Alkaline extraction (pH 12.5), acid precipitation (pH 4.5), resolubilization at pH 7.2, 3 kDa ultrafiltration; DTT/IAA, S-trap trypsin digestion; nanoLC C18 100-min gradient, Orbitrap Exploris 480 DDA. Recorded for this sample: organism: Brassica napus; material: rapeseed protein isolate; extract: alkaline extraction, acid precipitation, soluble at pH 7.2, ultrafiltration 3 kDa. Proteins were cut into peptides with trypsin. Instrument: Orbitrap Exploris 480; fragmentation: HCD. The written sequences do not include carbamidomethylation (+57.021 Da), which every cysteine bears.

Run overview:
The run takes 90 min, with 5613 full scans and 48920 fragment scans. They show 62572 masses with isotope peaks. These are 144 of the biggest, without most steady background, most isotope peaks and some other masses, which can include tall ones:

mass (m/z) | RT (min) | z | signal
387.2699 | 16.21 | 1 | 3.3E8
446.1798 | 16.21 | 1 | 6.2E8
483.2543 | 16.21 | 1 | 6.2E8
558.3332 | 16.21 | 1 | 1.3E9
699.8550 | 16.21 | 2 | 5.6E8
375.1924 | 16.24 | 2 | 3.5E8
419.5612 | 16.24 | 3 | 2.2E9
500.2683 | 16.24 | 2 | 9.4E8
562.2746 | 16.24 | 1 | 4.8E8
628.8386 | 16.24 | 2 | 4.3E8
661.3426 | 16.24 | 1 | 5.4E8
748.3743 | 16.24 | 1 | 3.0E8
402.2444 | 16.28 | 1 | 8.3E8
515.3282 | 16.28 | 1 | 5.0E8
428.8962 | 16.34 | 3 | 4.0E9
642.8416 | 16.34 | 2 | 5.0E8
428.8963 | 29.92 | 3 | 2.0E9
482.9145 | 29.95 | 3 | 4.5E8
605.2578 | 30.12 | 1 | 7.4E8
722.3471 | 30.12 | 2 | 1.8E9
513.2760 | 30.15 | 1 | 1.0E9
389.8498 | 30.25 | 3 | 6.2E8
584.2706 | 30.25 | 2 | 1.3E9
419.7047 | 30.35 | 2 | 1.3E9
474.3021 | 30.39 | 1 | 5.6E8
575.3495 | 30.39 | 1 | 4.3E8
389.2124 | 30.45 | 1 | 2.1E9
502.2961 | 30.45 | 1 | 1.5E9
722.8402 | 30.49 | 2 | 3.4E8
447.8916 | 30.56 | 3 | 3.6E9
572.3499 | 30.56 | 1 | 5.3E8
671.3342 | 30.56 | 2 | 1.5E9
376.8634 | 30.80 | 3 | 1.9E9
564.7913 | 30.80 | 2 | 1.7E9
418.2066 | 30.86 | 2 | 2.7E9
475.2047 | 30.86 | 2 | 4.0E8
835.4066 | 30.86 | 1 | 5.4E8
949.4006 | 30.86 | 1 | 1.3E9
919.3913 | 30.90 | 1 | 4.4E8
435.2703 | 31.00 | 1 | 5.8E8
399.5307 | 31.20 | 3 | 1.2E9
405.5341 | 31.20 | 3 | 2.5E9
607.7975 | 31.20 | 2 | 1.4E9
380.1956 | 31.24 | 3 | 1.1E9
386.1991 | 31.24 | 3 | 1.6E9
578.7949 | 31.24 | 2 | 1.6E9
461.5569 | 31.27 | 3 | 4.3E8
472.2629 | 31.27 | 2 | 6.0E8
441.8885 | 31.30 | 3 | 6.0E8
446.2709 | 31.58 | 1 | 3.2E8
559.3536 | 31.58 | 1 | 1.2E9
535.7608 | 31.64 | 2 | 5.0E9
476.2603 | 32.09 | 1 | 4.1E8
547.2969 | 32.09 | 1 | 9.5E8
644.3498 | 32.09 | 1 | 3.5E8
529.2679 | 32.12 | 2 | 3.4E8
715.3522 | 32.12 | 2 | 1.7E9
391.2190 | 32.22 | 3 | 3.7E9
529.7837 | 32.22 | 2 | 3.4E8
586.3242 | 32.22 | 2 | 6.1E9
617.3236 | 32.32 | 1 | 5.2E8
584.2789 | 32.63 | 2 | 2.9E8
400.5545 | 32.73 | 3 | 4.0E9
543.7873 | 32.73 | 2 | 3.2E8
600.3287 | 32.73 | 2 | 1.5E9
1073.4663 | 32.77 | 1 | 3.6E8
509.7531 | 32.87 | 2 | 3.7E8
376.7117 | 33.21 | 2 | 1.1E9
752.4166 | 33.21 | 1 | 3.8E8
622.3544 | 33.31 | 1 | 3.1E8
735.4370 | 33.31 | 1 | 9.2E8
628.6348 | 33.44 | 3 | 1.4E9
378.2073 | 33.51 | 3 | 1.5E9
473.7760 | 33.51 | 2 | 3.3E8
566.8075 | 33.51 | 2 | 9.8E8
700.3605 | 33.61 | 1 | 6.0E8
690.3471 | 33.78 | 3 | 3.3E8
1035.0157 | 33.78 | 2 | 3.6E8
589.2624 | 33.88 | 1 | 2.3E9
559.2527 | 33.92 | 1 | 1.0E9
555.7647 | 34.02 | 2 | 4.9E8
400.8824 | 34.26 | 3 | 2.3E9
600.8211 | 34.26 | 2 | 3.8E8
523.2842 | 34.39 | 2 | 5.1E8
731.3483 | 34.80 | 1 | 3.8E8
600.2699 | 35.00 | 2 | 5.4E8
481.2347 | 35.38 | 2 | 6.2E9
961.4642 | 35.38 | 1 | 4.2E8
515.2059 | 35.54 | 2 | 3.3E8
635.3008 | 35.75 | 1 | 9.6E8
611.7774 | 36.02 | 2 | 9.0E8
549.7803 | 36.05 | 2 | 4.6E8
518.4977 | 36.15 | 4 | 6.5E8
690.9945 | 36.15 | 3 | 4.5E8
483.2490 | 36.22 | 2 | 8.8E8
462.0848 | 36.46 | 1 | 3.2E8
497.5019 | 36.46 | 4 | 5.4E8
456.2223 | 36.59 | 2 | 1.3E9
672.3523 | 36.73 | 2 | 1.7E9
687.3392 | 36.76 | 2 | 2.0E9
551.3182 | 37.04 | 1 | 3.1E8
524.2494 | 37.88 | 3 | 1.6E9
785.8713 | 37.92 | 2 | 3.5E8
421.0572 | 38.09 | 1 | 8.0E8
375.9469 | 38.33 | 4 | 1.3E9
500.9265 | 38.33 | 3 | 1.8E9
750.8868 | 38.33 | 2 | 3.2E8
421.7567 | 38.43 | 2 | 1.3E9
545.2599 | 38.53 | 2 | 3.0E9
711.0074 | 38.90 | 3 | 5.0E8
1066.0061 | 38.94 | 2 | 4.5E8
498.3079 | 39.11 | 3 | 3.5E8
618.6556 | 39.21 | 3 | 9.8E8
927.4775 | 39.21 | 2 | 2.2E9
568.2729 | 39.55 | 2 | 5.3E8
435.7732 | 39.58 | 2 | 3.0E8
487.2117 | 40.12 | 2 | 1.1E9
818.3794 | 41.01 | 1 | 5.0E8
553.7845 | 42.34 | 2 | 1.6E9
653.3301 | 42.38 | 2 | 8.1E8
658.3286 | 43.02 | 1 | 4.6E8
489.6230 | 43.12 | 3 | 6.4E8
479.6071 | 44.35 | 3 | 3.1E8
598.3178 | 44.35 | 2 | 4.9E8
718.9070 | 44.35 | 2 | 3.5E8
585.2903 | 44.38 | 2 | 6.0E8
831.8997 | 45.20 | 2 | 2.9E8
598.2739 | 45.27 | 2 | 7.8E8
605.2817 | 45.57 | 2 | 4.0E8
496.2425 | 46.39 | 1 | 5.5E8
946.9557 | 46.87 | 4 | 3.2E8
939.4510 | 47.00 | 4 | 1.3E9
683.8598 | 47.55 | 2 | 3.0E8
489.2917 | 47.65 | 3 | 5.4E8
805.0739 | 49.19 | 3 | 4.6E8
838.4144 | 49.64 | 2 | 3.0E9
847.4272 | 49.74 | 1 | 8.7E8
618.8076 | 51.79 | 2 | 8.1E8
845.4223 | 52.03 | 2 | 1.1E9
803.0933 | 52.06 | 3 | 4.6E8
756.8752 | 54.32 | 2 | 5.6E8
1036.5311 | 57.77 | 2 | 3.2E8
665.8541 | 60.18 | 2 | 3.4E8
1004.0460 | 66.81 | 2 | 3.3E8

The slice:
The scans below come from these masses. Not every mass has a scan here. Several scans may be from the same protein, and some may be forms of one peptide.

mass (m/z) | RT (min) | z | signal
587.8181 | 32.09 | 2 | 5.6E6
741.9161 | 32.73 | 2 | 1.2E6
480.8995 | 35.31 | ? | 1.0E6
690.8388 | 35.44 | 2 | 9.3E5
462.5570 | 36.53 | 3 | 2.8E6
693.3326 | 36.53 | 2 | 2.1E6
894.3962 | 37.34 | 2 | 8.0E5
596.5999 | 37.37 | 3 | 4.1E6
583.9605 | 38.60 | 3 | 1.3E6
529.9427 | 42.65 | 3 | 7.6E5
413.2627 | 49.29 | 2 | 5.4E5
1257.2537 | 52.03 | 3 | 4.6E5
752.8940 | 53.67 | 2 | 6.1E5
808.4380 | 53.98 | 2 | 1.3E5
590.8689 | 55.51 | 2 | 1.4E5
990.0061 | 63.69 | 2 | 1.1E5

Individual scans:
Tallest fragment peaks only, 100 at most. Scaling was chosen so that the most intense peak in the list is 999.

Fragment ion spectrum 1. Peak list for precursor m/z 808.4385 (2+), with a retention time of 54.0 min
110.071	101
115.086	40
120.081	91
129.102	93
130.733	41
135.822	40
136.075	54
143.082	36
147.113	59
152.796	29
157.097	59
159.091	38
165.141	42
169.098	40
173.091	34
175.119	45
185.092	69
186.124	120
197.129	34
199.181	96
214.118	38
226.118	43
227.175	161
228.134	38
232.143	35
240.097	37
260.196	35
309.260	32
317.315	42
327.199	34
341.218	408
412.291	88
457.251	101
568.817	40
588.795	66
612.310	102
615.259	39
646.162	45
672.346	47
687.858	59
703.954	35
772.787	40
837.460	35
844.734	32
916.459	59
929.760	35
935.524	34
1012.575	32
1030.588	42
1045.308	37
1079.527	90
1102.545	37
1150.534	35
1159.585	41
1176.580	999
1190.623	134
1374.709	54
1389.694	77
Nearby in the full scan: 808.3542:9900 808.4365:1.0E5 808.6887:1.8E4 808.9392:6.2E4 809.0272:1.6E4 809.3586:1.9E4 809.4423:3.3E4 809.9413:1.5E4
Proposed peptides: {"ILNVPYMLNTPQGR": "near certain"}
Peak annotations: [(136.075, "imm. Y"), (175.119, "y1"), (186.124, "int NV-CO"), (197.129, "int VP"), (199.181, "a2"), (214.118, "int NV"), (226.118, "int PQ"), (227.175, "b2"), (228.134, "int LN"), (232.143, "y2"), (341.218, "b3"), (457.251, "y4"), (588.795, "y10 2+"), (672.346, "y6"), (916.459, "y8"), (1079.527, "y9"), (1176.580, "y10"), (1389.694, "y12")]

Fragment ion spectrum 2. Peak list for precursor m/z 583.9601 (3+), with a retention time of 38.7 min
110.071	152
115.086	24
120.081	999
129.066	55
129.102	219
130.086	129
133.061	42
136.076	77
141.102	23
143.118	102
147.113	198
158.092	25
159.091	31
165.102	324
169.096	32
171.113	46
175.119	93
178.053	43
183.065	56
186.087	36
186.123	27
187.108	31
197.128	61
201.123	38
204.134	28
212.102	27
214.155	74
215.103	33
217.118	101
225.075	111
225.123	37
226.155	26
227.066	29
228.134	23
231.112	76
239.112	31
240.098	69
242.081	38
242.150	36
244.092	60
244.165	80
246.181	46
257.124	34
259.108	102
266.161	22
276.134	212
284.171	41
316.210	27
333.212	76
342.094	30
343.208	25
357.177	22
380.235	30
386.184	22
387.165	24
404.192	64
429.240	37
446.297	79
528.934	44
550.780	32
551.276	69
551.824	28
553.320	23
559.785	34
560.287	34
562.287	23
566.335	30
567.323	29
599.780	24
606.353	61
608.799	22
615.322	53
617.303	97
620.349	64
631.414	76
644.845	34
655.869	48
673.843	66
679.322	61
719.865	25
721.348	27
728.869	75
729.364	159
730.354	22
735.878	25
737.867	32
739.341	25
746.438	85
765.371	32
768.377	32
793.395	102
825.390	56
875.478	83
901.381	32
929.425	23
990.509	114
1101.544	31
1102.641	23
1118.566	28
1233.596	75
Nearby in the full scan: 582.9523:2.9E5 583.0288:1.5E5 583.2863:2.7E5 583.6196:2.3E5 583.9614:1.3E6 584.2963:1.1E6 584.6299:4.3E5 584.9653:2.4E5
Proposed peptides: {"FQQLDQDEDGKLSVK": "near certain"}
Peak annotations: [(120.081, "imm. F"), (129.102, "y1-H2O"), (130.086, "y1-NH3"), (147.113, "y1"), (169.096, "int SV-H2O"), (186.123, "int GK"), (187.108, "int SV"), (201.123, "int LS"), (214.155, "int QL-CO"), (242.150, "int QL"), (244.092, "int DQ"), (246.181, "y2"), (257.124, "int QQ"), (259.108, "b2-NH3"), (276.134, "b2"), (316.210, "y6 2+"), (333.212, "y3"), (357.177, "int QLD"), (386.184, "b3-H2O"), (387.165, "b3-NH3"), (404.192, "b3"), (429.240, "y8-H2O 2+"), (446.297, "y4"), (550.780, "y10-H2O 2+"), (551.276, "y10-NH3 2+"), (559.785, "y10 2+"), (560.287, "y10 2+ iso1"), (617.303, "y11 2+"), (631.414, "y6"), (673.843, "y12 2+"), (728.869, "y13-H2O 2+"), (729.364, "y13-NH3 2+"), (737.867, "y13 2+"), (746.438, "y7"), (793.395, "y14-NH3 2+"), (875.478, "y8"), (990.509, "y9"), (1101.544, "y10-NH3"), (1118.566, "y10"), (1233.596, "y11")]

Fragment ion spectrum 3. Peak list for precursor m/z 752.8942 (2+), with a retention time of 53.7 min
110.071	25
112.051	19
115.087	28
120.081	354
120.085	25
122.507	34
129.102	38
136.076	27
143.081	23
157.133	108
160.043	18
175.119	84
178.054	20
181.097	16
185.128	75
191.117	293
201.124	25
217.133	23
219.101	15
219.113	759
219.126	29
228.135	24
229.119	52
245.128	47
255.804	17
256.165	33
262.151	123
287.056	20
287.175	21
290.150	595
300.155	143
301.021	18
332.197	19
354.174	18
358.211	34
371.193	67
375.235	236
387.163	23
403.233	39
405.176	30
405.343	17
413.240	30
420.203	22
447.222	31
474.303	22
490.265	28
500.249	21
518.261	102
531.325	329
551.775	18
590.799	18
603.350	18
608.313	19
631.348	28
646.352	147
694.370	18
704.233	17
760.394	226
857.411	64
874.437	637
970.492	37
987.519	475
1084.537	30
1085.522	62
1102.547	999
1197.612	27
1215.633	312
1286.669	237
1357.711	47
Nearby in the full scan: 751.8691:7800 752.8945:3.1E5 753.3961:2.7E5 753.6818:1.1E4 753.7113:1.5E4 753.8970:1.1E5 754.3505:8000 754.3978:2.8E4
Proposed peptides: {"FAALDLNNDGVLSR": "near certain"}
Peak annotations: [(115.087, "int AA-CO"), (120.081, "imm. F"), (143.081, "int AA"), (157.133, "int AL-CO"), (175.119, "y1"), (185.128, "int AL"), (191.117, "a2"), (201.124, "int LS"), (219.113, "b2"), (228.135, "int LN"), (229.119, "int LD"), (256.165, "int AAL"), (262.151, "y2"), (290.150, "b3"), (300.155, "int ALD"), (358.211, "y3-NH3"), (371.193, "int AALD"), (375.235, "y3"), (403.233, "b4"), (413.240, "int ALDL"), (474.303, "y4"), (490.265, "a5"), (500.249, "b5-H2O"), (518.261, "b5"), (531.325, "y5"), (551.775, "y10 2+"), (603.350, "a6"), (608.313, "y11 2+"), (631.348, "b6"), (646.352, "y6"), (760.394, "y7"), (857.411, "y8-NH3"), (874.437, "y8"), (970.492, "y9-NH3"), (987.519, "y9"), (1084.537, "y10-H2O"), (1085.522, "y10-NH3"), (1102.547, "y10"), (1197.612, "y11-H2O"), (1215.633, "y11"), (1286.669, "y12"), (1357.711, "y13")]

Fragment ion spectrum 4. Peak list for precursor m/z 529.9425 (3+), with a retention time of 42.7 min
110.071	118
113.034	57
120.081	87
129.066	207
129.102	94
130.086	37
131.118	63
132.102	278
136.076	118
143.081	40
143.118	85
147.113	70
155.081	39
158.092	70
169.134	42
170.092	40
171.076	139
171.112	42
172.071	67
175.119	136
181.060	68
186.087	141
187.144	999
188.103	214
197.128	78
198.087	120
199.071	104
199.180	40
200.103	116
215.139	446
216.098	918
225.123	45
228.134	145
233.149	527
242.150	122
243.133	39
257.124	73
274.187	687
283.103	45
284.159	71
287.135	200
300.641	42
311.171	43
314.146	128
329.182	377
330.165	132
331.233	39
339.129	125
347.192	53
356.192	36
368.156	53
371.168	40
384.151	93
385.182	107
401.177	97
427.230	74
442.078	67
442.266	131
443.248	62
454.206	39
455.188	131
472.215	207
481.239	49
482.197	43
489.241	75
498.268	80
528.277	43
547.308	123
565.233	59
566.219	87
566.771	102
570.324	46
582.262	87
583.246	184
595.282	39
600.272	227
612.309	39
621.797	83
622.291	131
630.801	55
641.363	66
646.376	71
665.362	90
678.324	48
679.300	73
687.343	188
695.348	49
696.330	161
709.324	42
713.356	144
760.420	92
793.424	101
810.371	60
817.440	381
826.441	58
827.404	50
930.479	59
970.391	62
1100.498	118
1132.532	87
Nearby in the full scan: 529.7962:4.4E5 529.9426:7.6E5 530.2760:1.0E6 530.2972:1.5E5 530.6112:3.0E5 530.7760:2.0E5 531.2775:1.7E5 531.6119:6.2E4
Proposed peptides: {"TLLQSDHQYLDVR": "near certain"}
Peak annotations: [(110.071, "imm. H"), (136.076, "imm. Y"), (158.092, "y1-NH3"), (175.119, "y1"), (187.144, "a2"), (197.128, "b2-H2O"), (215.139, "b2"), (274.187, "y2"), (311.171, "int LQS-H2O"), (329.182, "int LQS"), (442.266, "int LLQS"), (566.771, "y9 2+"), (621.797, "y10-H2O 2+"), (622.291, "y10-NH3 2+"), (630.801, "y10 2+"), (665.362, "y5"), (687.343, "y11 2+"), (793.424, "y6"), (930.479, "y7"), (1132.532, "y9")]

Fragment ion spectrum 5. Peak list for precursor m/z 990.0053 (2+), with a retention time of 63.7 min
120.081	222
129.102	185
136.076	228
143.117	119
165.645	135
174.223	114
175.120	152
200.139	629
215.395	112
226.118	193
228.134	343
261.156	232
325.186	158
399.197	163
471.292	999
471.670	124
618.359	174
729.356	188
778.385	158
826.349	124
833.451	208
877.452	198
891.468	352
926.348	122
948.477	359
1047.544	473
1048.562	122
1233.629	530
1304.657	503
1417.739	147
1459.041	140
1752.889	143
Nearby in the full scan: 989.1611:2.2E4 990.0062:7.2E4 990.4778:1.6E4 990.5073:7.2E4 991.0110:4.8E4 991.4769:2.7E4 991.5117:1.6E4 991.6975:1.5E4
Proposed peptides: {"NIGGGYLAWVDQSFPINK": "near certain"}
Peak annotations: [(120.081, "imm. F"), (129.102, "y1-H2O"), (136.076, "imm. Y"), (200.139, "a2"), (228.134, "b2"), (261.156, "y2"), (325.186, "int PIN"), (399.197, "b5"), (471.292, "y4"), (618.359, "y5"), (729.356, "b8-NH3"), (833.451, "y7"), (948.477, "y8"), (1047.544, "y9"), (1233.629, "y10"), (1304.657, "y11"), (1417.739, "y12")]

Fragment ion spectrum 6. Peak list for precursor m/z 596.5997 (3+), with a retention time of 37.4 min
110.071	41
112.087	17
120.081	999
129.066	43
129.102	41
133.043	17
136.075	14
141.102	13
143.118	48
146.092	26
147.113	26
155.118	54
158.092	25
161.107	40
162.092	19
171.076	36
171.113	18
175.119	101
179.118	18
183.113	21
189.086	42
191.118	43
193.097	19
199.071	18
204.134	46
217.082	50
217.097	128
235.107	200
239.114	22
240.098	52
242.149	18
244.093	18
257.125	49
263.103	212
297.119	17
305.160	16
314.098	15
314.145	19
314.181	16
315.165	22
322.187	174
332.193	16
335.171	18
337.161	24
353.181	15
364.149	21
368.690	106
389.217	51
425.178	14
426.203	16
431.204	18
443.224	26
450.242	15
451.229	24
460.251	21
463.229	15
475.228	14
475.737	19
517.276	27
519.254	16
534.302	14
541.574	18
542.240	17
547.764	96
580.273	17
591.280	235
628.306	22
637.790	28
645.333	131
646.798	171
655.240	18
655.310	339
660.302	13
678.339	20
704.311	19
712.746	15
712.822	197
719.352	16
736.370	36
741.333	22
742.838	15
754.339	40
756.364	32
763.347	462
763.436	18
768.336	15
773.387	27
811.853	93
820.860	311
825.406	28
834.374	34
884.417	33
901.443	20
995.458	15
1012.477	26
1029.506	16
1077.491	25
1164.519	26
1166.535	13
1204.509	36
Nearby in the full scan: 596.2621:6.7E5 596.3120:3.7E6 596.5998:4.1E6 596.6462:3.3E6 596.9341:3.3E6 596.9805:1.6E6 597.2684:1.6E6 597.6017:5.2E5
Proposed peptides: {"FDTDQSGSVDREEFR": "near certain"}
Peak annotations: [(112.087, "imm. R-NH3"), (120.081, "imm. F"), (158.092, "y1-NH3"), (175.119, "y1"), (189.086, "int DT-CO"), (199.071, "int DT-H2O"), (217.082, "int DT"), (235.107, "a2"), (244.093, "int DQ"), (263.103, "b2"), (305.160, "y2-NH3"), (322.187, "y2"), (364.149, "b3"), (368.690, "y5 2+"), (426.203, "y6 2+"), (451.229, "y3"), (475.737, "y7 2+"), (519.254, "y8 2+"), (547.764, "y9 2+"), (580.273, "y4"), (591.280, "y10 2+"), (646.798, "y11-NH3 2+"), (655.310, "y11 2+"), (704.311, "y12-NH3 2+"), (712.822, "y12 2+"), (719.352, "y5-NH3"), (736.370, "y5"), (754.339, "y13-H2O 2+"), (763.347, "y13 2+"), (811.853, "y14-H2O 2+"), (820.860, "y14 2+"), (834.374, "y6-NH3"), (1077.491, "y9-NH3"), (1164.519, "y10-NH3")]

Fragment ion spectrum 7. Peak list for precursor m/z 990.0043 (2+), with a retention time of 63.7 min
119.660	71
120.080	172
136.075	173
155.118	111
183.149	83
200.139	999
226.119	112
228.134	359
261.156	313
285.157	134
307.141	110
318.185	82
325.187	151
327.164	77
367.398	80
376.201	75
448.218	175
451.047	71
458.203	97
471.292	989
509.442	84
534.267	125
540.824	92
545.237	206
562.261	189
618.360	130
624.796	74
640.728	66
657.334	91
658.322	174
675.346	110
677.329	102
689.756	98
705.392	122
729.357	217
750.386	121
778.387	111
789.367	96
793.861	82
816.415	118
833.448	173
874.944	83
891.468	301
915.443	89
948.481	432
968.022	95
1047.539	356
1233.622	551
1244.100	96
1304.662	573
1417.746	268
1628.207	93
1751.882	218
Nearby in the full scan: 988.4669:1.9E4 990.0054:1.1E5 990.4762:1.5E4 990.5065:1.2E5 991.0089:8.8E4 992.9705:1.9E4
Same precursor as scan 5 and at about the same time. Shared peaks include scan 5's y4, y5, y7, y8, y9, y10, y11 and y12.
Proposed peptides: {"NIGGGYLAWVDQSFPINK": "near certain"}
Peak annotations: [(120.080, "imm. F"), (136.075, "imm. Y"), (200.139, "a2"), (228.134, "b2"), (261.156, "y2"), (285.157, "b3"), (325.187, "int PIN"), (471.292, "y4"), (534.267, "a6"), (545.237, "b6-NH3"), (562.261, "b6"), (618.360, "y5"), (657.334, "b7-H2O"), (658.322, "b7-NH3"), (675.346, "b7"), (705.392, "y6"), (729.357, "b8-NH3"), (833.448, "y7"), (915.443, "b9-NH3"), (948.481, "y8"), (1047.539, "y9"), (1233.622, "y10"), (1304.662, "y11"), (1417.746, "y12"), (1751.882, "y16")]

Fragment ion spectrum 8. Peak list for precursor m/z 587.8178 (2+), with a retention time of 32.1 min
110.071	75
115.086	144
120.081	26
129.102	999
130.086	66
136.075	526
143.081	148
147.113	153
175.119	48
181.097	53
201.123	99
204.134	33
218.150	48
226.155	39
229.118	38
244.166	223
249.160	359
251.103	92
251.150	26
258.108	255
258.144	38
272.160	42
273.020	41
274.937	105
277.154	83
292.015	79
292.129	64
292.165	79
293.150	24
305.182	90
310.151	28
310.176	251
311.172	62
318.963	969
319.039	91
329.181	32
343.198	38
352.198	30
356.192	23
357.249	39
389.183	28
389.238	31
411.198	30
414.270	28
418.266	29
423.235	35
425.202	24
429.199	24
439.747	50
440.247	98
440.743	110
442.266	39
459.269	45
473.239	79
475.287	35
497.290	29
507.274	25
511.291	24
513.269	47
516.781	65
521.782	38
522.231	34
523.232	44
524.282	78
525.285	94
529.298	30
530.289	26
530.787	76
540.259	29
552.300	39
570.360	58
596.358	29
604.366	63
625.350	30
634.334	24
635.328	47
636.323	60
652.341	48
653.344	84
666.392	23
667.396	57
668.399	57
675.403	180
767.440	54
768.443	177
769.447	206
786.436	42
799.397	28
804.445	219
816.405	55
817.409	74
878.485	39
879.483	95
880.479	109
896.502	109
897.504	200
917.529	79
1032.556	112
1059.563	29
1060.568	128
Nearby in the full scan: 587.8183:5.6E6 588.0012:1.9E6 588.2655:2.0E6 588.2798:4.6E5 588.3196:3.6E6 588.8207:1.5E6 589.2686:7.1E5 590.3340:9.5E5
Proposed peptides: {"AADLEASKLEK": "near certain"}
Peak annotations: [(115.086, "a2"), (129.102, "y1-H2O"), (130.086, "y1-NH3"), (143.081, "b2"), (147.113, "y1"), (258.108, "b3"), (258.144, "y2-H2O"), (389.238, "y3"), (459.269, "y8 2+"), (516.781, "y9 2+"), (552.300, "y10 2+"), (604.366, "y5"), (675.403, "y6"), (786.436, "y7-H2O"), (804.445, "y7"), (917.529, "y8"), (1032.556, "y9")]

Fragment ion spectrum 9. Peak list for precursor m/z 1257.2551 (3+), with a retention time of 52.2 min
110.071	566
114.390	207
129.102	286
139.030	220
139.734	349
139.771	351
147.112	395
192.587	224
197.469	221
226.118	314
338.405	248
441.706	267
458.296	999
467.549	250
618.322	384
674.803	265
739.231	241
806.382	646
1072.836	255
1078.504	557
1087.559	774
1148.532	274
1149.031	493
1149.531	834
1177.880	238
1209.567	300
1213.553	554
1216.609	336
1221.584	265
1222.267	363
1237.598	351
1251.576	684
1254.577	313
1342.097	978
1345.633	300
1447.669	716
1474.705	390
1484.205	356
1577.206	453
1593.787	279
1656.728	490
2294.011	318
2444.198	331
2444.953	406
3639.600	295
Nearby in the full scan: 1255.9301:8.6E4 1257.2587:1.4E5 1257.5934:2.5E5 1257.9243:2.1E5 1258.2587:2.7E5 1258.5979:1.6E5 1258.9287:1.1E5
Proposed peptides: no reliable match

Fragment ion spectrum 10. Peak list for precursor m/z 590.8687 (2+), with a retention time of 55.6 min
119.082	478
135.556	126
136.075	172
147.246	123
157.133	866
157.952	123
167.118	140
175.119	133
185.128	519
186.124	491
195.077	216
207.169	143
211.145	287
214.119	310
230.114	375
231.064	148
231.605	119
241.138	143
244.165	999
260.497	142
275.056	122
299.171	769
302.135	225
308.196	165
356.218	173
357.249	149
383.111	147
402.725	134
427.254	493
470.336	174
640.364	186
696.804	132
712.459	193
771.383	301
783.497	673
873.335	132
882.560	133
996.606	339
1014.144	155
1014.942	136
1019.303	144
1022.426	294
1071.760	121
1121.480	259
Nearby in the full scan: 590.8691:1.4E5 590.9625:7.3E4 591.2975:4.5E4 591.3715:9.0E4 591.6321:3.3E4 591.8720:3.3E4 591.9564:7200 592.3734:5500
Proposed peptides: {"ALNVALEIIPK": "near certain"}
Peak annotations: [(157.133, "a2"), (167.118, "b2-H2O"), (185.128, "b2"), (186.124, "int NV-CO"), (211.145, "int IP"), (214.119, "int NV"), (244.165, "y2"), (299.171, "b3"), (356.218, "int LEI"), (357.249, "y3"), (427.254, "int ALEI"), (470.336, "y4"), (712.459, "y6"), (783.497, "y7"), (882.560, "y8"), (996.606, "y9")]

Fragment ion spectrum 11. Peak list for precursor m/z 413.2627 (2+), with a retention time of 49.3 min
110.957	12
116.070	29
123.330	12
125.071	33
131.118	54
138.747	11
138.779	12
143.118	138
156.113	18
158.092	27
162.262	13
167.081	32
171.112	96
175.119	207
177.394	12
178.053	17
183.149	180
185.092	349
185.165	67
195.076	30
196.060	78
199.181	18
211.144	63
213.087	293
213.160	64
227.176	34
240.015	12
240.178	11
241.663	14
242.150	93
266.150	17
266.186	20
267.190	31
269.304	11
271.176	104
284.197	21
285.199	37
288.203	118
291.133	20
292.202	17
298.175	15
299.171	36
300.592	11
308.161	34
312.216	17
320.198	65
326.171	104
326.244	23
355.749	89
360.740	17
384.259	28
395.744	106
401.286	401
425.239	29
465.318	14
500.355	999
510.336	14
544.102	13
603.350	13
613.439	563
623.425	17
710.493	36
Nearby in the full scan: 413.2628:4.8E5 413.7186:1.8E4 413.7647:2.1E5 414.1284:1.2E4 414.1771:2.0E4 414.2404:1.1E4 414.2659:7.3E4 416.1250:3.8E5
Proposed peptides: {"DPIVILR": "near certain"}
Peak annotations: [(158.092, "y1-NH3"), (175.119, "y1"), (183.149, "int PI-CO"), (185.092, "a2"), (185.165, "int IV-CO"), (195.076, "b2-H2O"), (199.181, "int IL-CO"), (211.144, "int PI"), (213.087, "b2"), (213.160, "int IV"), (227.176, "int IL"), (271.176, "y2-NH3"), (288.203, "y2"), (298.175, "a3"), (308.161, "b3-H2O"), (326.171, "b3"), (326.244, "int IVI"), (355.749, "y6 2+"), (384.259, "y3-NH3"), (401.286, "y3"), (425.239, "b4"), (500.355, "y4"), (613.439, "y5"), (710.493, "y6")]

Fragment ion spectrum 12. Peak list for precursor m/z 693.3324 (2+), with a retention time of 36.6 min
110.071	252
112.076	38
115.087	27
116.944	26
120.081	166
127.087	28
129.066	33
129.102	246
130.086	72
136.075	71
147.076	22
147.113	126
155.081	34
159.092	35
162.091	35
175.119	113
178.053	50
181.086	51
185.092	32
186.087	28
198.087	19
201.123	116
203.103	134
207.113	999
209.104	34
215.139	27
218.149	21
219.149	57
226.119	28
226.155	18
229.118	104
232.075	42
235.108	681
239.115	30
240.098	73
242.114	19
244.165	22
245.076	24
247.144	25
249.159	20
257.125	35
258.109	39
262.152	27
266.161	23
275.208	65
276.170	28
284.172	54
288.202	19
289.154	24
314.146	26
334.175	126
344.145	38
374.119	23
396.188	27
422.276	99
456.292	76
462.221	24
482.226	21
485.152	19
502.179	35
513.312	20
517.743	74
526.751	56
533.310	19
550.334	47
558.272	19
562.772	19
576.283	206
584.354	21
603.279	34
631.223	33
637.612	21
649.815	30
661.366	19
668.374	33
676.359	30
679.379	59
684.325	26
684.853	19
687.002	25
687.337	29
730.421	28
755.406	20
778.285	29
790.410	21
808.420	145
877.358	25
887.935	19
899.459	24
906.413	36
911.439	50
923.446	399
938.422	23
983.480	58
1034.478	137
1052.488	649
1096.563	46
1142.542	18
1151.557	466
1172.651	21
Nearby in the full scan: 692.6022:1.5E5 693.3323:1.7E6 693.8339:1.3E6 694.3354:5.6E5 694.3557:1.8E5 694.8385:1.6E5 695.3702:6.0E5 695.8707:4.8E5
Proposed peptides: {"SFVEDEEQFKK": "near certain"}
Peak annotations: [(120.081, "imm. F"), (129.102, "y1-H2O"), (130.086, "y1-NH3"), (147.113, "y1"), (201.123, "int VE-CO"), (207.113, "a2"), (219.149, "int FV-CO"), (229.118, "int VE"), (235.108, "b2"), (240.098, "int EQ-H2O"), (245.076, "int ED"), (247.144, "int FV"), (258.109, "int EQ"), (275.208, "y2"), (276.170, "int FK"), (334.175, "b3"), (344.145, "int VED"), (374.119, "int EDE"), (422.276, "y3"), (502.179, "int DEEQ"), (517.743, "y8-H2O 2+"), (526.751, "y8 2+"), (533.310, "y4-NH3"), (550.334, "y4"), (576.283, "y9 2+"), (649.815, "y10 2+"), (661.366, "y5-H2O"), (679.379, "y5"), (684.325, "precursor-H2O 2+"), (790.410, "y6-H2O"), (808.420, "y6"), (906.413, "y7-NH3"), (923.446, "y7"), (1034.478, "y8-H2O"), (1052.488, "y8"), (1151.557, "y9")]

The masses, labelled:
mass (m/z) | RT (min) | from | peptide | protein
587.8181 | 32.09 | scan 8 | AADLEASKLEK | hypothetical protein (A0A816VRH3)
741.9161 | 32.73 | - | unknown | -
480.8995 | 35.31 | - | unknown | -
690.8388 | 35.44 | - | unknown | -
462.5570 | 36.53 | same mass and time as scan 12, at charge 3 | SFVEDEEQFKK | hypothetical protein (A0A816VRH3)
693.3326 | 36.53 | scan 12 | SFVEDEEQFKK | hypothetical protein (A0A816VRH3)
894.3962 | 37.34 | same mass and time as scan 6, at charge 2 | FDTDQSGSVDREEFR | hypothetical protein (A0A816VRH3)
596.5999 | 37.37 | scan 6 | FDTDQSGSVDREEFR | hypothetical protein (A0A816VRH3)
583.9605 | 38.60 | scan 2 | FQQLDQDEDGKLSVK | EF-hand domain-containing protein (A0ABQ8D604)
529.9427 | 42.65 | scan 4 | TLLQSDHQYLDVR | hypothetical protein (A0A816MA71)
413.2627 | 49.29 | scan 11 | DPIVILR | EF-hand domain-containing protein (A0ABQ8D604)
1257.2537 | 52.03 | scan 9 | unknown | -
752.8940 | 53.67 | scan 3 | FAALDLNNDGVLSR | hypothetical protein (A0A816VRH3)
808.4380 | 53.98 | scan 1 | ILNVPYMLNTPQGR | hypothetical protein (A0A816MA71)
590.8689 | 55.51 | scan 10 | ALNVALEIIPK | EF-hand domain-containing protein (A0ABQ8D604)
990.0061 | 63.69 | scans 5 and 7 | NIGGGYLAWVDQSFPINK | hypothetical protein (A0A816MA71)

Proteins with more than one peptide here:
- Scans 1, 4, 5 and 7: 3 peptides of hypothetical protein (DARMORV10_C07P25640.1, A0A816MA71). These scans cover residues 46-58, 73-86 and 133-150 of its 157 residues.
- Scans 2, 10 and 11: 3 peptides of EF-hand domain-containing protein (HID58_024445, A0ABQ8D604). These scans cover residues 39-53, 119-125 and 260-270 of its 377 residues.
- Scans 3, 6, 8 and 12: 4 peptides of hypothetical protein (DARMORV10_A03P24750.1, A0A816VRH3). These scans cover residues 13-23, 29-42, 81-95 and 129-139 of its 142 residues.